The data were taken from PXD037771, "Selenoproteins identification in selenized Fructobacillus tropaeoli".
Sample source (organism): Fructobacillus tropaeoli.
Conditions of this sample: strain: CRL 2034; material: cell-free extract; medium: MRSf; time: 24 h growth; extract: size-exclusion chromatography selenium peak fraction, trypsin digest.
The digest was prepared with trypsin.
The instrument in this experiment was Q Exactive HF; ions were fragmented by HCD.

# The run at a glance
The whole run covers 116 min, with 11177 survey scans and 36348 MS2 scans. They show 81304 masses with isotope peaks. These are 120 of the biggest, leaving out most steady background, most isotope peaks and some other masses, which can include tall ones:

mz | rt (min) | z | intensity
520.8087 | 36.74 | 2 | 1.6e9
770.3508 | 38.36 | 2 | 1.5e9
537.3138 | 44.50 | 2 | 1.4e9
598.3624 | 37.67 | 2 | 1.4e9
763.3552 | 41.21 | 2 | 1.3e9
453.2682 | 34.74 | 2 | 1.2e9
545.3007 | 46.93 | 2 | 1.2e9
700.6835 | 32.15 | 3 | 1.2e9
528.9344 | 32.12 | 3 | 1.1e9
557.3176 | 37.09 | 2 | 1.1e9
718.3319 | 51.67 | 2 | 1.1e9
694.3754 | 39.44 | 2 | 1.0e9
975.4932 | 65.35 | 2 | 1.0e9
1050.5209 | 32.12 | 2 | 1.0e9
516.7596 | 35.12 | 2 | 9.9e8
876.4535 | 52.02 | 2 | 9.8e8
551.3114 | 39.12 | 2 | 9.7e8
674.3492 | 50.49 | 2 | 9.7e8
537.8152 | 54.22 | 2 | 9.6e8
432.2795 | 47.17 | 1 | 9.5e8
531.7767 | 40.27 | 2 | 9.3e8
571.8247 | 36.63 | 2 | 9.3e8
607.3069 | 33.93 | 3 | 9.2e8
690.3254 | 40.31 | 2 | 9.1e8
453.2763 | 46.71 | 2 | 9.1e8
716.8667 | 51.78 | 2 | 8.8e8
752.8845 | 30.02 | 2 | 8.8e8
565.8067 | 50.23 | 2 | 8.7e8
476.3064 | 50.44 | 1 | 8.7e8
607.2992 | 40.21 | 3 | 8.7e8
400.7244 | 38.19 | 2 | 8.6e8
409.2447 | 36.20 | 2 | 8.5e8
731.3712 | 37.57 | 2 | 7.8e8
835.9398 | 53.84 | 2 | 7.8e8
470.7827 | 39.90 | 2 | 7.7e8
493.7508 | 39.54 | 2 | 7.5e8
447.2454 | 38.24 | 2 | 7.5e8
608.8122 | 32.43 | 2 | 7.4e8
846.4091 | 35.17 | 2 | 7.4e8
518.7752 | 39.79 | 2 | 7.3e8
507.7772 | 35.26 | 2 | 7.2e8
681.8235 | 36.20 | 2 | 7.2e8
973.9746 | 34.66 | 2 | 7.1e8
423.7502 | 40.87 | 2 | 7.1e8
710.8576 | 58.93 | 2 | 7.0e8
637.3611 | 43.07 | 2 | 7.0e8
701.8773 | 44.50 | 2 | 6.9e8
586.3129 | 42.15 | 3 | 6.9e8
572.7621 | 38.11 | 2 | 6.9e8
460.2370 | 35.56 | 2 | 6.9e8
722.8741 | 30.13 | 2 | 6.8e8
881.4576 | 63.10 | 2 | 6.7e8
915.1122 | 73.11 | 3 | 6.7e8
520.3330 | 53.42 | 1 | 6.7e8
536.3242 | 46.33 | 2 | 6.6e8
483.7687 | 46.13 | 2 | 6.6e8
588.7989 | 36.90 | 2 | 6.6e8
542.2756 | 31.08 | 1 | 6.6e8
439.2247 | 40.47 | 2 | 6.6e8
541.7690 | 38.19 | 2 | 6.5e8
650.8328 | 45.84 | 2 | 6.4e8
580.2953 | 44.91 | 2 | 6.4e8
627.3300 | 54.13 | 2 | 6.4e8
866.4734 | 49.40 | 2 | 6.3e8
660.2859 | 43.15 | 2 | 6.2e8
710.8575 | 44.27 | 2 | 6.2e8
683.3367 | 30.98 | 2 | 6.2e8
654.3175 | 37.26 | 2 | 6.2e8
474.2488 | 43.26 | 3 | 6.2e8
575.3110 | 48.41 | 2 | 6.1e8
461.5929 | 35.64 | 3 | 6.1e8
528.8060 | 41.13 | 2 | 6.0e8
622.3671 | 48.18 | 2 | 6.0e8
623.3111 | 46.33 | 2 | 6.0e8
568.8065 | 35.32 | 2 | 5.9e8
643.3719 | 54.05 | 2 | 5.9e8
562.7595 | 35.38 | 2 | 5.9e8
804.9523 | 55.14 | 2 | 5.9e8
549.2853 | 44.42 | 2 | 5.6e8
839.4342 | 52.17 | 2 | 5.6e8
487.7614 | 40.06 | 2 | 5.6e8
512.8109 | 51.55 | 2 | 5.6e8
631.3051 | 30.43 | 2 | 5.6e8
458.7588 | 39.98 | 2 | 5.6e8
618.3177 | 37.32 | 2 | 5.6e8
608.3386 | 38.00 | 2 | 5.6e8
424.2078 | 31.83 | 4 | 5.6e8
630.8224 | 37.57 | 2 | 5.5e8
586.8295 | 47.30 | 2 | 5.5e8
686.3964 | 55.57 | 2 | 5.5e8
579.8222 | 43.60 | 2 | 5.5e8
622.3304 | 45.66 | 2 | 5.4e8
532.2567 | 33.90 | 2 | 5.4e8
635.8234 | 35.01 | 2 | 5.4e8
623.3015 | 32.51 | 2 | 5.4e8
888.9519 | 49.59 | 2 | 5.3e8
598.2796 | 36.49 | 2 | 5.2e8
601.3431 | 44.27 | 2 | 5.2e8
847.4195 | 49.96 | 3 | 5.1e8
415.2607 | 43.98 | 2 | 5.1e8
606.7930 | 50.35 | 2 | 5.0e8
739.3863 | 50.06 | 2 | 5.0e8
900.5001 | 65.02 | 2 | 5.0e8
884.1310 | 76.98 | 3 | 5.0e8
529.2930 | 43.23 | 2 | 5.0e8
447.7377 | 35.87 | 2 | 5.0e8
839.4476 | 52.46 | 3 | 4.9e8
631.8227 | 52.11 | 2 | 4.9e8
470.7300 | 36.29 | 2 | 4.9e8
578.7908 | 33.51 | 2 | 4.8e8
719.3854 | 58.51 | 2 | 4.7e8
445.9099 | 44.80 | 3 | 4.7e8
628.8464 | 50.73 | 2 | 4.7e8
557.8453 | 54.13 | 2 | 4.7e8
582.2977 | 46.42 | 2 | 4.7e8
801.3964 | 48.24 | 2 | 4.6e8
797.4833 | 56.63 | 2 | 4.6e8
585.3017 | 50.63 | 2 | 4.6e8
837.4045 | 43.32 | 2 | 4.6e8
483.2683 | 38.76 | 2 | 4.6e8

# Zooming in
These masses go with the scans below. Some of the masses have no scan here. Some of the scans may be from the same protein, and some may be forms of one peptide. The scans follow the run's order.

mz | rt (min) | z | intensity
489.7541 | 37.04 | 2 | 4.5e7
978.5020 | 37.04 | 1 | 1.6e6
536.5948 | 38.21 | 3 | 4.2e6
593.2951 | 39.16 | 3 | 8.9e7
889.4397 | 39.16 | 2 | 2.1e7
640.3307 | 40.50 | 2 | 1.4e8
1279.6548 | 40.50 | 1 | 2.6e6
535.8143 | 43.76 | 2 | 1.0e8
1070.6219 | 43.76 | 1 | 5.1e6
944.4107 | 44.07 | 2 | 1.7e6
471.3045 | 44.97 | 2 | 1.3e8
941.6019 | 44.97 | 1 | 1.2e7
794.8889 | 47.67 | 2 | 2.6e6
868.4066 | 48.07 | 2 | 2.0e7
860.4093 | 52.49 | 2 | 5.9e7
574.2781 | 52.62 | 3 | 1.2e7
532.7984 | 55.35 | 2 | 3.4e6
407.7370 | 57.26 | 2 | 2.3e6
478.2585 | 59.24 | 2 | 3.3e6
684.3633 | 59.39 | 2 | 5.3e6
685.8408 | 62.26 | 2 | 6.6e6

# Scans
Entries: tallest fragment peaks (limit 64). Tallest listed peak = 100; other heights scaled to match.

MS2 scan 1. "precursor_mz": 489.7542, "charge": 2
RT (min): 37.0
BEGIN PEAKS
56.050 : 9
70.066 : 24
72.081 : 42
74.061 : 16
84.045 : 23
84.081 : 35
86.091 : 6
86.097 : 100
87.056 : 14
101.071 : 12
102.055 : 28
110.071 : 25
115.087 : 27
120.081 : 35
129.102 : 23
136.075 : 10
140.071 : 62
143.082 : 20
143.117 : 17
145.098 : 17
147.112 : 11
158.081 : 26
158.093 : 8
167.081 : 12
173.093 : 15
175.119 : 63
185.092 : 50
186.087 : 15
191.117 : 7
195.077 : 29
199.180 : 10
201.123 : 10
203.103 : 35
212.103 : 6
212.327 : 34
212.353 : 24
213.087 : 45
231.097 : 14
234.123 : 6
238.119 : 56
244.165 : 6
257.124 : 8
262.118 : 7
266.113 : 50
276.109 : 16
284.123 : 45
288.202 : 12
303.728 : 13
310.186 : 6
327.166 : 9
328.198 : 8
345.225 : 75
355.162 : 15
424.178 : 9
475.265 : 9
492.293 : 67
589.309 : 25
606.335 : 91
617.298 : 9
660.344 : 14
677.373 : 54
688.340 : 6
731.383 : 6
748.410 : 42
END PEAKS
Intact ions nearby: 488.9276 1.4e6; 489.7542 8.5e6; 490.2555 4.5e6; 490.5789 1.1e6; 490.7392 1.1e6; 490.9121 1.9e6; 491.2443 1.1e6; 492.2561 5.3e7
Best candidate: ETAANFGIR [99%]
Protein: Thioredoxin (FTRO_0012760, A0A3F3HC46)
Annotated peaks:
BEGIN PEAKS
56.050 : 9 "?"
70.066 : 24 "?"
72.081 : 42 "?"
74.061 : 16 "Imm-T"
84.045 : 23 "Imm-E-H2O"
84.081 : 35 "?"
86.091 : 6 "?"
86.097 : 100 "Imm-L/I"
87.056 : 14 "Imm-N"
101.071 : 12 "?"
102.055 : 28 "a1"
110.071 : 25 "?"
115.087 : 27 "int AA-CO"
120.081 : 35 "Imm-F"
129.102 : 23 "?"
136.075 : 10 "?"
140.071 : 62 "?"
143.082 : 20 "int AA"
143.117 : 17 "?"
145.098 : 17 "int TA-CO"
147.112 : 11 "?"
158.081 : 26 "?"
158.093 : 8 "y1-NH3"
167.081 : 12 "?"
173.093 : 15 "int TA"
175.119 : 63 "y1"
185.092 : 50 "?"
186.087 : 15 "int AN"
191.117 : 7 "?"
195.077 : 29 "?"
199.180 : 10 "?"
201.123 : 10 "?"
203.103 : 35 "a2"
212.103 : 6 "?"
212.327 : 34 "?"
212.353 : 24 "?"
213.087 : 45 "b2-H2O"
231.097 : 14 "b2"
234.123 : 6 "int NF-CO"
238.119 : 56 "?"
244.165 : 6 "?"
257.124 : 8 "int AAN"
262.118 : 7 "int NF"
266.113 : 50 "?"
276.109 : 16 "?"
284.123 : 45 "b3-H2O"
288.202 : 12 "y2"
303.728 : 13 "?"
310.186 : 6 "?"
327.166 : 9 "?"
328.198 : 8 "y3-NH3"
345.225 : 75 "y3"
355.162 : 15 "b4-H2O"
424.178 : 9 "?"
475.265 : 9 "y4-NH3"
492.293 : 67 "y4"
589.309 : 25 "y5-NH3"
606.335 : 91 "y5"
617.298 : 9 "?"
660.344 : 14 "y6-NH3"
677.373 : 54 "y6"
688.340 : 6 "?"
731.383 : 6 "y7-NH3"
748.410 : 42 "y7"
END PEAKS

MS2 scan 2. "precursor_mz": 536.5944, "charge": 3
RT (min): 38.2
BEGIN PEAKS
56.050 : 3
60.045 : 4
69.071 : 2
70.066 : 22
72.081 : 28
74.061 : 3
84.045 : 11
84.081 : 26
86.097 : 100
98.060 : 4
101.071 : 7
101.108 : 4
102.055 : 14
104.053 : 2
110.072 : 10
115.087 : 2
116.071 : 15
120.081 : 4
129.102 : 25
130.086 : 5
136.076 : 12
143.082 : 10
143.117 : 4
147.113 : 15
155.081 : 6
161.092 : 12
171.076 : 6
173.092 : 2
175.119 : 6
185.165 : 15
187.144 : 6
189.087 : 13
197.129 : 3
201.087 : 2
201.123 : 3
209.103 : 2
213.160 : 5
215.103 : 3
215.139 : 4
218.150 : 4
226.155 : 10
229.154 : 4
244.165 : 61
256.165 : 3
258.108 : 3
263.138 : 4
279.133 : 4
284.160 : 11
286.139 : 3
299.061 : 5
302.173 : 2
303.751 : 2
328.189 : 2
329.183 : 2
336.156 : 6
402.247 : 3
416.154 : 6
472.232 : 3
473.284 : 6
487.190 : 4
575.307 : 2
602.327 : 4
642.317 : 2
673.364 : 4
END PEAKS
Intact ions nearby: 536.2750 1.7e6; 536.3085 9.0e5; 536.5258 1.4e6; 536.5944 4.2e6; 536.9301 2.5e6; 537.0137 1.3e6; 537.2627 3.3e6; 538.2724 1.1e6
Best candidate: STIVDAYQAHYDPK [90%]
Protein: 3-oxoacyl-(Acyl-carrier-protein) synthase (FTRO_0080560, A0A3F3H184)
Annotated peaks:
BEGIN PEAKS
56.050 : 3 "?"
60.045 : 4 "a1"
69.071 : 2 "?"
70.066 : 22 "Imm-P"
72.081 : 28 "Imm-V"
74.061 : 3 "y1(2+)"
84.045 : 11 "Imm-Q-NH3"
84.081 : 26 "Imm-K-NH3"
86.097 : 100 "Imm-L/I"
98.060 : 4 "?"
101.071 : 7 "Imm-Q"
101.108 : 4 "Imm-K"
102.055 : 14 "?"
104.053 : 2 "?"
110.072 : 10 "Imm-H"
115.087 : 2 "?"
116.071 : 15 "?"
120.081 : 4 "?"
129.102 : 25 "y1-H2O"
130.086 : 5 "y1-NH3"
136.076 : 12 "Imm-Y"
143.082 : 10 "?"
143.117 : 4 "?"
147.113 : 15 "y1"
155.081 : 6 "?"
161.092 : 12 "a2"
171.076 : 6 "b2-H2O"
173.092 : 2 "?"
175.119 : 6 "?"
185.165 : 15 "int IV-CO"
187.144 : 6 "int TI-CO"
189.087 : 13 "b2"
197.129 : 3 "int TI-H2O"
201.087 : 2 "?"
201.123 : 3 "?"
209.103 : 2 "int AH"
213.160 : 5 "int IV"
215.103 : 3 "int VD"
215.139 : 4 "int TI"
218.150 : 4 "?"
226.155 : 10 "y2-H2O"
229.154 : 4 "?"
244.165 : 61 "y2"
256.165 : 3 "?"
258.108 : 3 "?"
263.138 : 4 "?"
279.133 : 4 "?"
284.160 : 11 "b3-H2O"
286.139 : 3 "int VDA"
299.061 : 5 "?"
302.173 : 2 "b3"
303.751 : 2 "?"
328.189 : 2 "int IVD"
329.183 : 2 "?"
336.156 : 6 "?"
402.247 : 3 "?"
416.154 : 6 "int HYD"
472.232 : 3 "?"
473.284 : 6 "?"
487.190 : 4 "int AHYD"
575.307 : 2 "?"
602.327 : 4 "?"
642.317 : 2 "?"
673.364 : 4 "?"
END PEAKS

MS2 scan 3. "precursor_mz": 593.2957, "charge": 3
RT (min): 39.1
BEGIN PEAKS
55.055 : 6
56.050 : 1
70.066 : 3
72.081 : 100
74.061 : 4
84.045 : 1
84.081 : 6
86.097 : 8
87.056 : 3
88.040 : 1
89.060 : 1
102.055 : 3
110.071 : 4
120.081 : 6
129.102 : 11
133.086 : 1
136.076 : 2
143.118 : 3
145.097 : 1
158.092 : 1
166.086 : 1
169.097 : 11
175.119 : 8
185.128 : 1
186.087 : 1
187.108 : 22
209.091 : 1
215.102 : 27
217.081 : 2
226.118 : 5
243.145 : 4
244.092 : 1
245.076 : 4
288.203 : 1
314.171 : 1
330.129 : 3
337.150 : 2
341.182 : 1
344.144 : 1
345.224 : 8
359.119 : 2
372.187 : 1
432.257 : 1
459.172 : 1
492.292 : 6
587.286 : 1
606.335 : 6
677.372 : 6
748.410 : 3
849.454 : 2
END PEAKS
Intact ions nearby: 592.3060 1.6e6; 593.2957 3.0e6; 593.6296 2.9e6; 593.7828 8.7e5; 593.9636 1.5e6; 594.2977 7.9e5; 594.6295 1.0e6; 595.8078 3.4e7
Relative to scan 1, the neutral mass is about 799.37 Da heavier. The peaks in common include that scan's y1, y2, y3, y4, y5, y6 and y7.
Best candidate: VDVDENKETAANFGIR [99%]
Protein: Thioredoxin (FTRO_0012760, A0A3F3HC46)
Annotated peaks:
BEGIN PEAKS
55.055 : 6 "?"
56.050 : 1 "?"
70.066 : 3 "?"
72.081 : 100 "Imm-V"
74.061 : 4 "Imm-T"
84.045 : 1 "Imm-E-H2O"
84.081 : 6 "Imm-K-NH3"
86.097 : 8 "Imm-L/I"
87.056 : 3 "Imm-N"
88.040 : 1 "Imm-D"
89.060 : 1 "?"
102.055 : 3 "Imm-E"
110.071 : 4 "?"
120.081 : 6 "Imm-F"
129.102 : 11 "?"
133.086 : 1 "?"
136.076 : 2 "?"
143.118 : 3 "?"
145.097 : 1 "?"
158.092 : 1 "y1-NH3"
166.086 : 1 "?"
169.097 : 11 "?"
175.119 : 8 "y1"
185.128 : 1 "?"
186.087 : 1 "int AN"
187.108 : 22 "a2"
209.091 : 1 "?"
215.102 : 27 "b2"
217.081 : 2 "int DE-CO"
226.118 : 5 "?"
243.145 : 4 "int NK"
244.092 : 1 "int EN"
245.076 : 4 "int DE"
288.203 : 1 "y2"
314.171 : 1 "b3"
330.129 : 3 "int DVD"
337.150 : 2 "?"
341.182 : 1 "?"
344.144 : 1 "int VDE"
345.224 : 8 "y3"
359.119 : 2 "int DEN"
372.187 : 1 "int ENK"
432.257 : 1 "?"
459.172 : 1 "int DVDE"
492.292 : 6 "y4"
587.286 : 1 "prec-H2O(3+)"
606.335 : 6 "y5"
677.372 : 6 "y6"
748.410 : 3 "y7"
849.454 : 2 "y8"
END PEAKS

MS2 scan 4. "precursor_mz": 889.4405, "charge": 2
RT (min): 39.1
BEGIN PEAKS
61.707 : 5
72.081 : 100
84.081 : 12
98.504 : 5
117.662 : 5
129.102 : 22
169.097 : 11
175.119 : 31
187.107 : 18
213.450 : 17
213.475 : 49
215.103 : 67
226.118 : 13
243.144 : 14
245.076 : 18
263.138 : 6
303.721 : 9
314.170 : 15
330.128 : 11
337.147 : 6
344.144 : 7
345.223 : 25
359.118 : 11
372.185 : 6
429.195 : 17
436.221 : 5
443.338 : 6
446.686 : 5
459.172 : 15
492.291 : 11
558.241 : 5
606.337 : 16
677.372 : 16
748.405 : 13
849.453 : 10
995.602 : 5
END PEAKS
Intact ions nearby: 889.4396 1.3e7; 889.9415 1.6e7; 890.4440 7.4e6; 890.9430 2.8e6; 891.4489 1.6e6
Same neutral mass as scan 3, at another charge and at about the same time. Shared peaks include that scan's b3, y1, y3, y4, y5, y6, y7 and y8.
Best candidate: VDVDENKETAANFGIR [99%]
Protein: Thioredoxin (FTRO_0012760, A0A3F3HC46)
Annotated peaks:
BEGIN PEAKS
61.707 : 5 "?"
72.081 : 100 "Imm-V"
84.081 : 12 "Imm-K-NH3"
98.504 : 5 "?"
117.662 : 5 "?"
129.102 : 22 "?"
169.097 : 11 "?"
175.119 : 31 "y1"
187.107 : 18 "a2"
213.450 : 17 "?"
213.475 : 49 "?"
215.103 : 67 "b2"
226.118 : 13 "?"
243.144 : 14 "int NK"
245.076 : 18 "int DE"
263.138 : 6 "?"
303.721 : 9 "?"
314.170 : 15 "b3"
330.128 : 11 "int DVD"
337.147 : 6 "?"
344.144 : 7 "int VDE"
345.223 : 25 "y3"
359.118 : 11 "int DEN"
372.185 : 6 "int ENK"
429.195 : 17 "b4"
436.221 : 5 "?"
443.338 : 6 "?"
446.686 : 5 "?"
459.172 : 15 "int DVDE"
492.291 : 11 "y4"
558.241 : 5 "b5"
606.337 : 16 "y5"
677.372 : 16 "y6"
748.405 : 13 "y7"
849.453 : 10 "y8"
995.602 : 5 "?"
END PEAKS

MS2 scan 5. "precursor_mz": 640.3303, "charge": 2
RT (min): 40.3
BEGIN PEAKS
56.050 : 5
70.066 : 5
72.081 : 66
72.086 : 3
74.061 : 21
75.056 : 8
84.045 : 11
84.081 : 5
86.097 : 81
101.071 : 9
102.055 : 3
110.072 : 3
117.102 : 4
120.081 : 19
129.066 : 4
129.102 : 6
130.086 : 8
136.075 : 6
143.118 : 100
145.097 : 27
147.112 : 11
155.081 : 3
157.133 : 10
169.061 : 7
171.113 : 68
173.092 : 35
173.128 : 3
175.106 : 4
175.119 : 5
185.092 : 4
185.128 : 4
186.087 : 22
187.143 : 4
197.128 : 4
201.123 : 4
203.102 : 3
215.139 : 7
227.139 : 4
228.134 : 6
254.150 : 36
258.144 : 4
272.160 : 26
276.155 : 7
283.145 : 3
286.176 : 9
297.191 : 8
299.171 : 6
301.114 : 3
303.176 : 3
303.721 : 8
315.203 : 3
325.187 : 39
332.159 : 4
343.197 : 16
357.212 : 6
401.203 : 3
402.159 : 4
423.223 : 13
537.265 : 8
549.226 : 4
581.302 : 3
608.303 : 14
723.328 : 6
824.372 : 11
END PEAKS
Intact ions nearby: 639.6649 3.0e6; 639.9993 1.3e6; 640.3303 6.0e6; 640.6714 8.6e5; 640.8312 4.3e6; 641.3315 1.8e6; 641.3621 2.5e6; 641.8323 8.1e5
Best candidate: AVTAITDANFEK [99%]
Protein: Thioredoxin (FTRO_0012760, A0A3F3HC46)
Annotated peaks:
BEGIN PEAKS
56.050 : 5 "?"
70.066 : 5 "?"
72.081 : 66 "Imm-V"
72.086 : 3 "?"
74.061 : 21 "Imm-T"
75.056 : 8 "?"
84.045 : 11 "Imm-E-H2O"
84.081 : 5 "Imm-K-NH3"
86.097 : 81 "Imm-L/I"
101.071 : 9 "?"
102.055 : 3 "Imm-E"
110.072 : 3 "?"
117.102 : 4 "?"
120.081 : 19 "Imm-F"
129.066 : 4 "?"
129.102 : 6 "y1-H2O"
130.086 : 8 "y1-NH3"
136.075 : 6 "?"
143.118 : 100 "a2"
145.097 : 27 "int TA-CO"
147.112 : 11 "y1"
155.081 : 3 "int TA-H2O"
157.133 : 10 "int AI-CO"
169.061 : 7 "?"
171.113 : 68 "b2"
173.092 : 35 "int TA"
173.128 : 3 "int VT-CO"
175.106 : 4 "?"
175.119 : 5 "?"
185.092 : 4 "?"
185.128 : 4 "int AI"
186.087 : 22 "int AN"
187.143 : 4 "int IT-CO"
197.128 : 4 "int IT-H2O"
201.123 : 4 "int VT"
203.102 : 3 "?"
215.139 : 7 "int IT"
227.139 : 4 "?"
228.134 : 6 "?"
254.150 : 36 "b3-H2O"
258.144 : 4 "y2-H2O"
272.160 : 26 "b3"
276.155 : 7 "y2"
283.145 : 3 "?"
286.176 : 9 "int TAI"
297.191 : 8 "?"
299.171 : 6 "?"
301.114 : 3 "int DAN"
303.176 : 3 "?"
303.721 : 8 "?"
315.203 : 3 "a4"
325.187 : 39 "b4-H2O"
332.159 : 4 "?"
343.197 : 16 "b4"
357.212 : 6 "?"
401.203 : 3 "int AITD"
402.159 : 4 "int TDAN"
423.223 : 13 "y3"
537.265 : 8 "y4"
549.226 : 4 "?"
581.302 : 3 "?"
608.303 : 14 "y5"
723.328 : 6 "y6"
824.372 : 11 "y7"
END PEAKS

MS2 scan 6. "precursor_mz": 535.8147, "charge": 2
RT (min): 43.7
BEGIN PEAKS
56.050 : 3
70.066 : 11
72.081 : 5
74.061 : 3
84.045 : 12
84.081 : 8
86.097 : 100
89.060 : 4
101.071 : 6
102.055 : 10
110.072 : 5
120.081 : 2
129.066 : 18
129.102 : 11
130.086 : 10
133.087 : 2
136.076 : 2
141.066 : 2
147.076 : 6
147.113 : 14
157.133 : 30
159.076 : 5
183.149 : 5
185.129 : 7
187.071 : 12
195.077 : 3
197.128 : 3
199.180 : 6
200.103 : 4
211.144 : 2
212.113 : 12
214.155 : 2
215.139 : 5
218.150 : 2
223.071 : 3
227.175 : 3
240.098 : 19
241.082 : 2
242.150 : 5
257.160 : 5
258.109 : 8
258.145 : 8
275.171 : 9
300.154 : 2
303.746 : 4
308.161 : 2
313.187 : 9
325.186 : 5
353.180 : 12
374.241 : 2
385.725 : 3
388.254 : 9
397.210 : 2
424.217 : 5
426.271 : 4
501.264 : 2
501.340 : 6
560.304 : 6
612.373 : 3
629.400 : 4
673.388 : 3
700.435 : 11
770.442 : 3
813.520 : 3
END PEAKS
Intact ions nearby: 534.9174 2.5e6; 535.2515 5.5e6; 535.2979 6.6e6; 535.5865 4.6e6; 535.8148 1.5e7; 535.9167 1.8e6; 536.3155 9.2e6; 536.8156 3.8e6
Best candidate: EQLAQILQK [99%]
Protein: Thioredoxin (FTRO_0012760, A0A3F3HC46)
Annotated peaks:
BEGIN PEAKS
56.050 : 3 "?"
70.066 : 11 "?"
72.081 : 5 "?"
74.061 : 3 "?"
84.045 : 12 "Imm-E-H2O"
84.081 : 8 "Imm-K-NH3"
86.097 : 100 "Imm-L/I"
89.060 : 4 "?"
101.071 : 6 "Imm-Q"
102.055 : 10 "a1"
110.072 : 5 "?"
120.081 : 2 "?"
129.066 : 18 "?"
129.102 : 11 "y1-H2O"
130.086 : 10 "y1-NH3"
133.087 : 2 "?"
136.076 : 2 "?"
141.066 : 2 "?"
147.076 : 6 "?"
147.113 : 14 "y1"
157.133 : 30 "int LA-CO"
159.076 : 5 "?"
183.149 : 5 "?"
185.129 : 7 "int LA"
187.071 : 12 "?"
195.077 : 3 "?"
197.128 : 3 "?"
199.180 : 6 "int IL-CO"
200.103 : 4 "int AQ"
211.144 : 2 "?"
212.113 : 12 "?"
214.155 : 2 "int QL-CO"
215.139 : 5 "?"
218.150 : 2 "?"
223.071 : 3 "?"
227.175 : 3 "int IL"
240.098 : 19 "b2-H2O"
241.082 : 2 "b2-NH3"
242.150 : 5 "int QL"
257.160 : 5 "y2-H2O"
258.109 : 8 "b2"
258.145 : 8 "y2-NH3"
275.171 : 9 "y2"
300.154 : 2 "?"
303.746 : 4 "?"
308.161 : 2 "?"
313.187 : 9 "int QLA"
325.186 : 5 "?"
353.180 : 12 "b3-H2O"
374.241 : 2 "?"
385.725 : 3 "?"
388.254 : 9 "y3"
397.210 : 2 "?"
424.217 : 5 "b4-H2O"
426.271 : 4 "int LAQI"
501.264 : 2 "?"
501.340 : 6 "y4"
560.304 : 6 "?"
612.373 : 3 "y5-NH3"
629.400 : 4 "y5"
673.388 : 3 "?"
700.435 : 11 "y6"
770.442 : 3 "?"
813.520 : 3 "y7"
END PEAKS

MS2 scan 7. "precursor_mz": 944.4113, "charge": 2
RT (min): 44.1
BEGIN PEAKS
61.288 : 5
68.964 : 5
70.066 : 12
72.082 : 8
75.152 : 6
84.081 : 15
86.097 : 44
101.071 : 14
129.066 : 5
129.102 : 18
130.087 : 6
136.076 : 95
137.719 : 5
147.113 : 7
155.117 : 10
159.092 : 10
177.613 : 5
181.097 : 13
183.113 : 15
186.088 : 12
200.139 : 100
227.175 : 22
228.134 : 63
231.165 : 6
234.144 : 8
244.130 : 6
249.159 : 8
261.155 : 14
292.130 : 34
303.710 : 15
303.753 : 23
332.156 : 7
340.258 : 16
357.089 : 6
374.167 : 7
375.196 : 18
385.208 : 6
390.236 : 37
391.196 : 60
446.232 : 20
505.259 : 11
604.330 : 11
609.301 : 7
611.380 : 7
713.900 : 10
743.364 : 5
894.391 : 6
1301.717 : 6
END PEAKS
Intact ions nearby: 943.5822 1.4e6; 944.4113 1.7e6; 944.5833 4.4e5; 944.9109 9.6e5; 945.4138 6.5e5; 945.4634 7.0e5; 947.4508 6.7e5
Best candidate: NLYQWSNDEEYANNK [99%]
Protein: 3-oxoacyl-(Acyl-carrier-protein) synthase (FTRO_0080560, A0A3F3H184)
Annotated peaks:
BEGIN PEAKS
61.288 : 5 "?"
68.964 : 5 "?"
70.066 : 12 "?"
72.082 : 8 "?"
75.152 : 6 "?"
84.081 : 15 "Imm-K-NH3"
86.097 : 44 "Imm-L/I"
101.071 : 14 "Imm-Q"
129.066 : 5 "?"
129.102 : 18 "y1-H2O"
130.087 : 6 "y1-NH3"
136.076 : 95 "Imm-Y"
137.719 : 5 "?"
147.113 : 7 "y1"
155.117 : 10 "?"
159.092 : 10 "Imm-W"
177.613 : 5 "?"
181.097 : 13 "?"
183.113 : 15 "?"
186.088 : 12 "int AN"
200.139 : 100 "a2"
227.175 : 22 "?"
228.134 : 63 "b2"
231.165 : 6 "?"
234.144 : 8 "?"
244.130 : 6 "y2-NH3"
249.159 : 8 "?"
261.155 : 14 "y2"
292.130 : 34 "int YQ"
303.710 : 15 "?"
303.753 : 23 "?"
332.156 : 7 "?"
340.258 : 16 "?"
357.089 : 6 "?"
374.167 : 7 "b3-NH3"
375.196 : 18 "y3"
385.208 : 6 "?"
390.236 : 37 "?"
391.196 : 60 "b3"
446.232 : 20 "y4"
505.259 : 11 "?"
604.330 : 11 "?"
609.301 : 7 "y5"
611.380 : 7 "?"
713.900 : 10 "?"
743.364 : 5 "?"
894.391 : 6 "?"
1301.717 : 6 "?"
END PEAKS

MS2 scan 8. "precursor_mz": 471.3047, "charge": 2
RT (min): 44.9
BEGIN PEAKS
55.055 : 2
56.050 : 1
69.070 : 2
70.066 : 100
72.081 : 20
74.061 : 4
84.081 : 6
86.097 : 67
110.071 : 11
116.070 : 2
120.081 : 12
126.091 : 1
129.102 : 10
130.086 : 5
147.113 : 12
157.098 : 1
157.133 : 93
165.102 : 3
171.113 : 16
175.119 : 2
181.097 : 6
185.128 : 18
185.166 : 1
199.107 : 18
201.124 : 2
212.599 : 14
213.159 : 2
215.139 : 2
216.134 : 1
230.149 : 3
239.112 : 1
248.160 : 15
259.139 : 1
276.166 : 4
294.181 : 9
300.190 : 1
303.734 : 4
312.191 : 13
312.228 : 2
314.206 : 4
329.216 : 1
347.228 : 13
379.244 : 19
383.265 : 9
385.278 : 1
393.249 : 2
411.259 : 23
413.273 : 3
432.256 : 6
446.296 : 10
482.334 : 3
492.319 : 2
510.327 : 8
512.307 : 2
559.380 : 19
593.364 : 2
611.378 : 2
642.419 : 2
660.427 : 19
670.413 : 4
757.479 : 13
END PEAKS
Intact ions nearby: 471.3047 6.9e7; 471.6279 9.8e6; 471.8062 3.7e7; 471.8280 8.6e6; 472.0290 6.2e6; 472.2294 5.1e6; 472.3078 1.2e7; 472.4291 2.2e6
Best candidate: AIPTLVVTK [99%]
Protein: Thioredoxin (FTRO_0012760, A0A3F3HC46)
Annotated peaks:
BEGIN PEAKS
55.055 : 2 "?"
56.050 : 1 "?"
69.070 : 2 "?"
70.066 : 100 "Imm-P"
72.081 : 20 "Imm-V"
74.061 : 4 "Imm-T"
84.081 : 6 "Imm-K-NH3"
86.097 : 67 "Imm-L/I"
110.071 : 11 "?"
116.070 : 2 "?"
120.081 : 12 "?"
126.091 : 1 "?"
129.102 : 10 "y1-H2O"
130.086 : 5 "y1-NH3"
147.113 : 12 "y1"
157.098 : 1 "?"
157.133 : 93 "a2"
165.102 : 3 "?"
171.113 : 16 "int PT-CO"
175.119 : 2 "?"
181.097 : 6 "int PT-H2O"
185.128 : 18 "b2"
185.166 : 1 "int LV-CO"
199.107 : 18 "int PT"
201.124 : 2 "int VT"
212.599 : 14 "?"
213.159 : 2 "int LV"
215.139 : 2 "y4-NH3(2+)"
216.134 : 1 "?"
230.149 : 3 "y2-H2O"
239.112 : 1 "?"
248.160 : 15 "y2"
259.139 : 1 "?"
276.166 : 4 "?"
294.181 : 9 "int IPT-H2O"
300.190 : 1 "int VVT"
303.734 : 4 "?"
312.191 : 13 "int IPT"
312.228 : 2 "int LVV"
314.206 : 4 "int TLV"
329.216 : 1 "y3-H2O"
347.228 : 13 "y3"
379.244 : 19 "y7(2+)"
383.265 : 9 "?"
385.278 : 1 "?"
393.249 : 2 "?"
411.259 : 23 "int PTLV"
413.273 : 3 "int TLVV"
432.256 : 6 "?"
446.296 : 10 "y4"
482.334 : 3 "?"
492.319 : 2 "?"
510.327 : 8 "int PTLVV"
512.307 : 2 "?"
559.380 : 19 "y5"
593.364 : 2 "?"
611.378 : 2 "int PTLVVT"
642.419 : 2 "y6-H2O"
660.427 : 19 "y6"
670.413 : 4 "?"
757.479 : 13 "y7"
END PEAKS

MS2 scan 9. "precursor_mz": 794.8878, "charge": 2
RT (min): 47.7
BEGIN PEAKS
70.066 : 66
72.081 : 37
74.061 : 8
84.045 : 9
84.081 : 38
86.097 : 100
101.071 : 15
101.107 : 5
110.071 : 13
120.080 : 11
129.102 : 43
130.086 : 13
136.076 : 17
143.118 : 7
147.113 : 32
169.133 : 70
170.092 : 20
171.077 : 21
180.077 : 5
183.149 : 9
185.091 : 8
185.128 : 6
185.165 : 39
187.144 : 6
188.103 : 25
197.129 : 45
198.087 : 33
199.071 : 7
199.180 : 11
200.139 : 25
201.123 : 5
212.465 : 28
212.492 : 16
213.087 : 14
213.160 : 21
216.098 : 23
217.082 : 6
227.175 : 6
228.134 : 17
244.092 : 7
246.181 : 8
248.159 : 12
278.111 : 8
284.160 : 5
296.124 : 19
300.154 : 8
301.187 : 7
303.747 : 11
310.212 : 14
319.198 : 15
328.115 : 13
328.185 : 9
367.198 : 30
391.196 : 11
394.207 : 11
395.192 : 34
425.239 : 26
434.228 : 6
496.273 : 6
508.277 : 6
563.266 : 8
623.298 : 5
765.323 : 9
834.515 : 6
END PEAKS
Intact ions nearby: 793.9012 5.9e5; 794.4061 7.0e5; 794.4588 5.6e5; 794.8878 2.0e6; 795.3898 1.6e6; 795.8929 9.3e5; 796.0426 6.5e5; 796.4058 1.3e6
Best candidate: QSPVLDALSDEDATK [99%]
Protein: Thioredoxin (FTRO_0012760, A0A3F3HC46)
Annotated peaks:
BEGIN PEAKS
70.066 : 66 "Imm-P"
72.081 : 37 "Imm-V"
74.061 : 8 "Imm-T"
84.045 : 9 "Imm-E-H2O"
84.081 : 38 "Imm-K-NH3"
86.097 : 100 "Imm-L/I"
101.071 : 15 "a1"
101.107 : 5 "Imm-K"
110.071 : 13 "?"
120.080 : 11 "?"
129.102 : 43 "y1-H2O"
130.086 : 13 "y1-NH3"
136.076 : 17 "?"
143.118 : 7 "?"
147.113 : 32 "y1"
169.133 : 70 "int PV-CO"
170.092 : 20 "?"
171.077 : 21 "?"
180.077 : 5 "?"
183.149 : 9 "?"
185.091 : 8 "int SP"
185.128 : 6 "int AL"
185.165 : 39 "int VL-CO"
187.144 : 6 "?"
188.103 : 25 "a2"
197.129 : 45 "int PV"
198.087 : 33 "b2-H2O"
199.071 : 7 "b2-NH3"
199.180 : 11 "?"
200.139 : 25 "?"
201.123 : 5 "int LS"
212.465 : 28 "?"
212.492 : 16 "?"
213.087 : 14 "?"
213.160 : 21 "int VL"
216.098 : 23 "b2"
217.082 : 6 "?"
227.175 : 6 "?"
228.134 : 17 "?"
244.092 : 7 "?"
246.181 : 8 "?"
248.159 : 12 "y2"
278.111 : 8 "?"
284.160 : 5 "int SPV"
296.124 : 19 "b3-NH3"
300.154 : 8 "int LDA"
301.187 : 7 "y3-H2O"
303.747 : 11 "?"
310.212 : 14 "int PVL"
319.198 : 15 "y3"
328.115 : 13 "?"
328.185 : 9 "int VLD"
367.198 : 30 "?"
391.196 : 11 "?"
394.207 : 11 "b4-H2O"
395.192 : 34 "b4-NH3"
425.239 : 26 "int PVLD"
434.228 : 6 "y4"
496.273 : 6 "int PVLDA"
508.277 : 6 "b5-NH3"
563.266 : 8 "y5"
623.298 : 5 "b6-NH3"
765.323 : 9 "y7"
834.515 : 6 "?"
END PEAKS

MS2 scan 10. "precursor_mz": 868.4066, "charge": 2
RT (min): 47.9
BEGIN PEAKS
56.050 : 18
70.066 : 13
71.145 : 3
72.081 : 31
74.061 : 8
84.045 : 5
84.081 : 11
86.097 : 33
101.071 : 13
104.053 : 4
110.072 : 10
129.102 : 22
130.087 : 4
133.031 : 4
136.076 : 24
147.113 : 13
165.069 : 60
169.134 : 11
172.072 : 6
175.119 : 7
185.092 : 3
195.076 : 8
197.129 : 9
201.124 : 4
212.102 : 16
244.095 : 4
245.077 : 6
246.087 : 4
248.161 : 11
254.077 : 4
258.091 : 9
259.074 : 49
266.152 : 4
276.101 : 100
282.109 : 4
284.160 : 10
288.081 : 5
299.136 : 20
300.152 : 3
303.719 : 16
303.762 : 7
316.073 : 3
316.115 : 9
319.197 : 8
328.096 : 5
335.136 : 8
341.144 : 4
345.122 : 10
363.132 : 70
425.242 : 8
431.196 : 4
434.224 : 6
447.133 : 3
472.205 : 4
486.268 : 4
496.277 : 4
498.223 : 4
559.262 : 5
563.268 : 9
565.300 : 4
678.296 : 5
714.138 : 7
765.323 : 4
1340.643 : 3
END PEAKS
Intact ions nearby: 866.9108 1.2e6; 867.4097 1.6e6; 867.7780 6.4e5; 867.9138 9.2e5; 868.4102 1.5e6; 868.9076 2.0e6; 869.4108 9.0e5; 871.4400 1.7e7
Relative to scan 9, this peptide measures about 147.04 Da heavier. Shared peaks include scan 9's y1, y2, y3, y4, y5 and y7. Moved by the same mass: that scan's b2 to 363.13 (b3 here).
Best candidate: M[Oxidation]QSPVLDALSDEDATK [99%]
Protein: Thioredoxin (FTRO_0012760, A0A3F3HC46)
Annotated peaks:
BEGIN PEAKS
56.050 : 18 "?"
70.066 : 13 "Imm-P"
71.145 : 3 "?"
72.081 : 31 "Imm-V"
74.061 : 8 "Imm-T"
84.045 : 5 "Imm-E-H2O"
84.081 : 11 "Imm-K-NH3"
86.097 : 33 "Imm-L/I"
101.071 : 13 "Imm-Q"
104.053 : 4 "Imm-M"
110.072 : 10 "?"
129.102 : 22 "y1-H2O"
130.087 : 4 "y1-NH3"
133.031 : 4 "?"
136.076 : 24 "?"
147.113 : 13 "y1"
165.069 : 60 "?"
169.134 : 11 "int PV-CO"
172.072 : 6 "?"
175.119 : 7 "?"
185.092 : 3 "int SP"
195.076 : 8 "?"
197.129 : 9 "int PV"
201.124 : 4 "int LS"
212.102 : 16 "b2-CH4SO"
244.095 : 4 "?"
245.077 : 6 "int DE"
246.087 : 4 "?"
248.161 : 11 "y2"
254.077 : 4 "?"
258.091 : 9 "b2-H2O"
259.074 : 49 "b2-NH3"
266.152 : 4 "?"
276.101 : 100 "b2"
282.109 : 4 "?"
284.160 : 10 "int SPV"
288.081 : 5 "?"
299.136 : 20 "b3-CH4SO"
300.152 : 3 "?"
303.719 : 16 "?"
303.762 : 7 "?"
316.073 : 3 "?"
316.115 : 9 "int EDA"
319.197 : 8 "y3"
328.096 : 5 "?"
335.136 : 8 "a3"
341.144 : 4 "?"
345.122 : 10 "b3-H2O"
363.132 : 70 "b3"
425.242 : 8 "?"
431.196 : 4 "y8-NH3(2+)"
434.224 : 6 "y4"
447.133 : 3 "int SDED"
472.205 : 4 "?"
486.268 : 4 "?"
496.277 : 4 "int PVLDA"
498.223 : 4 "?"
559.262 : 5 "?"
563.268 : 9 "y5"
565.300 : 4 "?"
678.296 : 5 "y6"
714.138 : 7 "?"
765.323 : 4 "y7"
1340.643 : 3 "?"
END PEAKS

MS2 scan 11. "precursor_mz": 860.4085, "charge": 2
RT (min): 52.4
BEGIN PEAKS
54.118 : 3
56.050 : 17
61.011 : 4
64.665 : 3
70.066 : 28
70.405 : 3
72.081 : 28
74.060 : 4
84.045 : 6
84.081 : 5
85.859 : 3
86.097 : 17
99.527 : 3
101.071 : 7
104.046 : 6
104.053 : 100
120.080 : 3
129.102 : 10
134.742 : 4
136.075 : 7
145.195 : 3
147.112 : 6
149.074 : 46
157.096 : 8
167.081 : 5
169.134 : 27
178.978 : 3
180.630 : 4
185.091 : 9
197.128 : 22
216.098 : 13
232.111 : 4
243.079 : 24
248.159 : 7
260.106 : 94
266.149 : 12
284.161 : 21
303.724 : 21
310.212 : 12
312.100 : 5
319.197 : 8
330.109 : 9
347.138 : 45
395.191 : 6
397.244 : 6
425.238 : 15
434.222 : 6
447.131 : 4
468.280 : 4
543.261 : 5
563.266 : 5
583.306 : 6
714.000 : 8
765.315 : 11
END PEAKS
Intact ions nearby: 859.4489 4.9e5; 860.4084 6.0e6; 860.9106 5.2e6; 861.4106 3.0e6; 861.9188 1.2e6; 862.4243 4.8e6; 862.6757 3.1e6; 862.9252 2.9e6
Against scan 10, the neutral mass is about 16.00 Da lighter. The peaks in common include that scan's y1, y2, y3, y4, y5 and y7. Moved by the same mass: that scan's b2 to 260.11, b3 to 347.14.
Best candidate: MQSPVLDALSDEDATK [99%]
Protein: Thioredoxin (FTRO_0012760, A0A3F3HC46)
Annotated peaks:
BEGIN PEAKS
54.118 : 3 "?"
56.050 : 17 "?"
61.011 : 4 "?"
64.665 : 3 "?"
70.066 : 28 "Imm-P"
70.405 : 3 "?"
72.081 : 28 "Imm-V"
74.060 : 4 "Imm-T"
84.045 : 6 "Imm-E-H2O"
84.081 : 5 "Imm-K-NH3"
85.859 : 3 "?"
86.097 : 17 "Imm-L/I"
99.527 : 3 "?"
101.071 : 7 "Imm-Q"
104.046 : 6 "?"
104.053 : 100 "Imm-M"
120.080 : 3 "?"
129.102 : 10 "y1-H2O"
134.742 : 4 "?"
136.075 : 7 "?"
145.195 : 3 "?"
147.112 : 6 "y1"
149.074 : 46 "?"
157.096 : 8 "int SP-CO"
167.081 : 5 "int SP-H2O"
169.134 : 27 "int PV-CO"
178.978 : 3 "?"
180.630 : 4 "?"
185.091 : 9 "int SP"
197.128 : 22 "int PV"
216.098 : 13 "int QS"
232.111 : 4 "a2"
243.079 : 24 "b2-NH3"
248.159 : 7 "y2"
260.106 : 94 "b2"
266.149 : 12 "int SPV-H2O"
284.161 : 21 "int SPV"
303.724 : 21 "?"
310.212 : 12 "int PVL"
312.100 : 5 "?"
319.197 : 8 "y3"
330.109 : 9 "b3-NH3"
347.138 : 45 "b3"
395.191 : 6 "?"
397.244 : 6 "int SPVL"
425.238 : 15 "int PVLD"
434.222 : 6 "y4"
447.131 : 4 "int SDED"
468.280 : 4 "?"
543.261 : 5 "b5"
563.266 : 5 "y5"
583.306 : 6 "?"
714.000 : 8 "?"
765.315 : 11 "y7"
END PEAKS

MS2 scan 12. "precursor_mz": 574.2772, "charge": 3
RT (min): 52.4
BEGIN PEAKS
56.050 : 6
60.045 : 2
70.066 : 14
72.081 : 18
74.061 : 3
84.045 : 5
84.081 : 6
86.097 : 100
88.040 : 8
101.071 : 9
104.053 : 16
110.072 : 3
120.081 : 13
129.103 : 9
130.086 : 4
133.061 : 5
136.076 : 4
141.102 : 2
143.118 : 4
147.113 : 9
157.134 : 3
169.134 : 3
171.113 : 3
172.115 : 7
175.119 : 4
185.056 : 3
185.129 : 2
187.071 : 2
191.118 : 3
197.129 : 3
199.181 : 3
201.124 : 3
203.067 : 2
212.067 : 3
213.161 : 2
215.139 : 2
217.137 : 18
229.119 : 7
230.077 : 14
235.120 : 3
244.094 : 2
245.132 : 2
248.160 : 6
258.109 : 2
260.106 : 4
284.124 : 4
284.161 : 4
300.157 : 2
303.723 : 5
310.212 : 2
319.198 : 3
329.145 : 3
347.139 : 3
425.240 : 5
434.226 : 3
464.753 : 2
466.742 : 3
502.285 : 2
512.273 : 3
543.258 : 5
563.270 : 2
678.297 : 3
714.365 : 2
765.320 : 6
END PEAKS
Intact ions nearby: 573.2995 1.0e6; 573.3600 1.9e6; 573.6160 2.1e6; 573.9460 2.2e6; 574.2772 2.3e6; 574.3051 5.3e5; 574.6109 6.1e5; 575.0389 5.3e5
Best candidate: MQSPVLDALSDEDATK with an M+1 precursor [99%]
Protein: Thioredoxin (FTRO_0012760, A0A3F3HC46)
Annotated peaks:
BEGIN PEAKS
56.050 : 6 "?"
60.045 : 2 "Imm-S"
70.066 : 14 "Imm-P"
72.081 : 18 "Imm-V"
74.061 : 3 "y1(2+)"
84.045 : 5 "Imm-E-H2O"
84.081 : 6 "Imm-K-NH3"
86.097 : 100 "Imm-L/I"
88.040 : 8 "Imm-D"
101.071 : 9 "Imm-Q"
104.053 : 16 "Imm-M"
110.072 : 3 "?"
120.081 : 13 "?"
129.103 : 9 "y1-H2O"
130.086 : 4 "y1-NH3"
133.061 : 5 "?"
136.076 : 4 "?"
141.102 : 2 "?"
143.118 : 4 "?"
147.113 : 9 "y1"
157.134 : 3 "int AL-CO"
169.134 : 3 "int PV-CO"
171.113 : 3 "?"
172.115 : 7 "?"
175.119 : 4 "?"
185.056 : 3 "int SD-H2O"
185.129 : 2 "int AL"
187.071 : 2 "int DA"
191.118 : 3 "?"
197.129 : 3 "int PV"
199.181 : 3 "?"
201.124 : 3 "int LS"
203.067 : 2 "int SD"
212.067 : 3 "?"
213.161 : 2 "int VL"
215.139 : 2 "?"
217.137 : 18 "?"
229.119 : 7 "int LD"
230.077 : 14 "?"
235.120 : 3 "?"
244.094 : 2 "?"
245.132 : 2 "?"
248.160 : 6 "y2"
258.109 : 2 "?"
260.106 : 4 "b2"
284.124 : 4 "?"
284.161 : 4 "int SPV"
300.157 : 2 "int LDA"
303.723 : 5 "?"
310.212 : 2 "int PVL"
319.198 : 3 "y3"
329.145 : 3 "?"
347.139 : 3 "b3"
425.240 : 5 "int PVLD"
434.226 : 3 "y4"
464.753 : 2 "?"
466.742 : 3 "?"
502.285 : 2 "?"
512.273 : 3 "?"
543.258 : 5 "b5"
563.270 : 2 "y5"
678.297 : 3 "y6"
714.365 : 2 "?"
765.320 : 6 "y7"
END PEAKS

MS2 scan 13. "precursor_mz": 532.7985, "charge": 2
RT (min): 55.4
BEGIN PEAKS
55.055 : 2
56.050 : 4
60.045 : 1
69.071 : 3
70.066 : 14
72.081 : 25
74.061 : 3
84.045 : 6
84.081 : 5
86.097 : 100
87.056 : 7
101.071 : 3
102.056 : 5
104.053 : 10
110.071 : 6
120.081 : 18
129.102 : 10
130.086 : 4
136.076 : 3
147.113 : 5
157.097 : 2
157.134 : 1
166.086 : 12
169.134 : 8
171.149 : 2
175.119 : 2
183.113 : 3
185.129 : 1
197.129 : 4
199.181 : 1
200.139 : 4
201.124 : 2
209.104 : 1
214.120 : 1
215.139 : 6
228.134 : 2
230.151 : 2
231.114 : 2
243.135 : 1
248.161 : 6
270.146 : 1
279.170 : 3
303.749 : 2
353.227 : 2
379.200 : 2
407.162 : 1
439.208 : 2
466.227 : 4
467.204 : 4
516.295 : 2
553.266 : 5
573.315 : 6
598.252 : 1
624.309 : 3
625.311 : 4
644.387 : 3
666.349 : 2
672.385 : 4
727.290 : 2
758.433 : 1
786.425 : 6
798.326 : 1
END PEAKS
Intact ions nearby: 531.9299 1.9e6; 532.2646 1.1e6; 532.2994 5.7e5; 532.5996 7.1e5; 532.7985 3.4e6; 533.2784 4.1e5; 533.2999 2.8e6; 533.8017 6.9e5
Best candidate: no confident match

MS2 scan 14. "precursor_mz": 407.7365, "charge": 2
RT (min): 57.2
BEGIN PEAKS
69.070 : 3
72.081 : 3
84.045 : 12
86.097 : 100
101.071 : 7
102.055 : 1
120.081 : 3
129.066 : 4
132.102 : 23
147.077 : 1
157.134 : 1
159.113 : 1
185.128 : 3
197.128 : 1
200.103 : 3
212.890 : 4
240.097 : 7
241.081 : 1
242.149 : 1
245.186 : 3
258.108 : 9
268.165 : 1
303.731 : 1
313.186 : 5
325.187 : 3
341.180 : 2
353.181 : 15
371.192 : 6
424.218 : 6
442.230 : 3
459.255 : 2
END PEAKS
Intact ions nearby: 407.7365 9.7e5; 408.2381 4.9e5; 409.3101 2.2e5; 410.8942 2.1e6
Compared with scan 6, this peptide measures about 256.16 Da lighter. Recurring here: scan 6's b2. Shifted by that mass: that scan's y3 to 132.10 (y1 here), y4 to 245.19 (y2 here).
Best candidate: EQLAQIL [98%]
Protein: Thioredoxin (FTRO_0012760, A0A3F3HC46)
Annotated peaks:
BEGIN PEAKS
69.070 : 3 "?"
72.081 : 3 "?"
84.045 : 12 "Imm-E-H2O"
86.097 : 100 "Imm-L/I"
101.071 : 7 "Imm-Q"
102.055 : 1 "a1"
120.081 : 3 "?"
129.066 : 4 "?"
132.102 : 23 "y1"
147.077 : 1 "?"
157.134 : 1 "int LA-CO"
159.113 : 1 "?"
185.128 : 3 "int LA"
197.128 : 1 "?"
200.103 : 3 "int AQ"
212.890 : 4 "?"
240.097 : 7 "b2-H2O"
241.081 : 1 "b2-NH3"
242.149 : 1 "int QL"
245.186 : 3 "y2"
258.108 : 9 "b2"
268.165 : 1 "?"
303.731 : 1 "?"
313.186 : 5 "int QLA"
325.187 : 3 "?"
341.180 : 2 "?"
353.181 : 15 "b3-H2O"
371.192 : 6 "b3"
424.218 : 6 "b4-H2O"
442.230 : 3 "b4"
459.255 : 2 "?"
END PEAKS

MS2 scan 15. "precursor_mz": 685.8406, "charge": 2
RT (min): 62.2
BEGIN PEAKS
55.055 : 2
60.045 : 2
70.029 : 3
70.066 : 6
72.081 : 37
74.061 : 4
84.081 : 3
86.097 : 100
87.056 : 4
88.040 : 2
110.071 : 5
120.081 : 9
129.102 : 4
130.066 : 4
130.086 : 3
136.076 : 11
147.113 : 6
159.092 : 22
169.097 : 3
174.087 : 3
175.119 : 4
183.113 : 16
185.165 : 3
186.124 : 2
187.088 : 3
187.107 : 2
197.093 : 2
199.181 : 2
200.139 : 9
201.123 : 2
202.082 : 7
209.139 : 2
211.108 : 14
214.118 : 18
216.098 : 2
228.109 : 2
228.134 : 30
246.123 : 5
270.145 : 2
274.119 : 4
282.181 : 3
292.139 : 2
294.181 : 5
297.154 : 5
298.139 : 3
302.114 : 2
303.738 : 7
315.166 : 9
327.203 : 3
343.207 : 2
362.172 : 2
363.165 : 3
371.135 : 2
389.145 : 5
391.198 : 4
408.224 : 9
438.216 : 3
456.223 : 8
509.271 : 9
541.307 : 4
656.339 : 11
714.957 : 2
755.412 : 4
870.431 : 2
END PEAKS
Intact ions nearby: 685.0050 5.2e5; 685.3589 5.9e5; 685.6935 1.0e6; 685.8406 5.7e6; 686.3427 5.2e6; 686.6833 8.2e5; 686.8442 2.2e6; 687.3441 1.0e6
Best candidate: LNSWDVFTNFK [99%]
Protein: DUF1361 domain (FTRO_0022000, A0A3F3HDI3)
Annotated peaks:
BEGIN PEAKS
55.055 : 2 "?"
60.045 : 2 "Imm-S"
70.029 : 3 "?"
70.066 : 6 "?"
72.081 : 37 "Imm-V"
74.061 : 4 "Imm-T"
84.081 : 3 "Imm-K-NH3"
86.097 : 100 "Imm-L/I"
87.056 : 4 "Imm-N"
88.040 : 2 "Imm-D"
110.071 : 5 "?"
120.081 : 9 "Imm-F"
129.102 : 4 "y1-H2O"
130.066 : 4 "?"
130.086 : 3 "y1-NH3"
136.076 : 11 "?"
147.113 : 6 "y1"
159.092 : 22 "Imm-W"
169.097 : 3 "?"
174.087 : 3 "int NS-CO"
175.119 : 4 "?"
183.113 : 16 "?"
185.165 : 3 "?"
186.124 : 2 "?"
187.088 : 3 "?"
187.107 : 2 "?"
197.093 : 2 "?"
199.181 : 2 "?"
200.139 : 9 "a2"
201.123 : 2 "?"
202.082 : 7 "int NS"
209.139 : 2 "?"
211.108 : 14 "b2-NH3"
214.118 : 18 "?"
216.098 : 2 "int TN"
228.109 : 2 "?"
228.134 : 30 "b2"
246.123 : 5 "int SW-CO"
270.145 : 2 "?"
274.119 : 4 "int SW"
282.181 : 3 "?"
292.139 : 2 "?"
294.181 : 5 "y2"
297.154 : 5 "b3-H2O"
298.139 : 3 "b3-NH3"
302.114 : 2 "int WD"
303.738 : 7 "?"
315.166 : 9 "b3"
327.203 : 3 "?"
343.207 : 2 "?"
362.172 : 2 "int DVF"
363.165 : 3 "int FTN"
371.135 : 2 "int SWD-H2O"
389.145 : 5 "int SWD"
391.198 : 4 "y3-NH3"
408.224 : 9 "y3"
438.216 : 3 "?"
456.223 : 8 "?"
509.271 : 9 "y4"
541.307 : 4 "?"
656.339 : 11 "y5"
714.957 : 2 "?"
755.412 : 4 "y6"
870.431 : 2 "y7"
END PEAKS

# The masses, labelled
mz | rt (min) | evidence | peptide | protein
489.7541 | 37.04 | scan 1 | ETAANFGIR | Thioredoxin (A0A3F3HC46)
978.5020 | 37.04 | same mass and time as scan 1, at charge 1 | ETAANFGIR | Thioredoxin (A0A3F3HC46)
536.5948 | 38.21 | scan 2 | STIVDAYQAHYDPK | 3-oxoacyl-(Acyl-carrier-protein) synthase (A0A3F3H184)
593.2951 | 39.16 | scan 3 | VDVDENKETAANFGIR | Thioredoxin (A0A3F3HC46)
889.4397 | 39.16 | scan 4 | VDVDENKETAANFGIR | Thioredoxin (A0A3F3HC46)
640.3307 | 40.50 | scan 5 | AVTAITDANFEK | Thioredoxin (A0A3F3HC46)
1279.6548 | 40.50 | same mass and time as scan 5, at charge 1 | AVTAITDANFEK | Thioredoxin (A0A3F3HC46)
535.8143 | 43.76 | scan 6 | EQLAQILQK | Thioredoxin (A0A3F3HC46)
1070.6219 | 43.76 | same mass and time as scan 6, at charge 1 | EQLAQILQK | Thioredoxin (A0A3F3HC46)
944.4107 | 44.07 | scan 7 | NLYQWSNDEEYANNK | 3-oxoacyl-(Acyl-carrier-protein) synthase (A0A3F3H184)
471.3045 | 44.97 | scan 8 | AIPTLVVTK | Thioredoxin (A0A3F3HC46)
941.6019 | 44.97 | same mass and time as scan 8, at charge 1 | AIPTLVVTK | Thioredoxin (A0A3F3HC46)
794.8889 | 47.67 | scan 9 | QSPVLDALSDEDATK | Thioredoxin (A0A3F3HC46)
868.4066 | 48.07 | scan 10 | M[Oxidation]QSPVLDALSDEDATK | Thioredoxin (A0A3F3HC46)
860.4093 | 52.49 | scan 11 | MQSPVLDALSDEDATK | Thioredoxin (A0A3F3HC46)
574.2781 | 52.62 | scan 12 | MQSPVLDALSDEDATK with an M+1 precursor | Thioredoxin (A0A3F3HC46)
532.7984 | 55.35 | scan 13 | unknown | -
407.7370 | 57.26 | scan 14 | EQLAQIL | Thioredoxin (A0A3F3HC46)
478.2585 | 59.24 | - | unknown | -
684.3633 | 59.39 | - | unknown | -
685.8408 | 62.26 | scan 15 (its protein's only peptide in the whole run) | LNSWDVFTNFK | DUF1361 domain (A0A3F3HDI3) (rests on one peptide)

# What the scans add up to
- Scans 1, 3, 4, 5, 6, 8, 9, 10, 11, 12 and 14: 8 peptides of Thioredoxin (FTRO_0012760, A0A3F3HC46). These scans cover residues 2-13, 34-49, 56-80 and 95-103 of its 105 residues.
- Scans 2 and 7: 2 peptides of 3-oxoacyl-(Acyl-carrier-protein) synthase (FTRO_0080560, A0A3F3H184). These scans cover residues 60-74 and 142-155 of its 171 residues.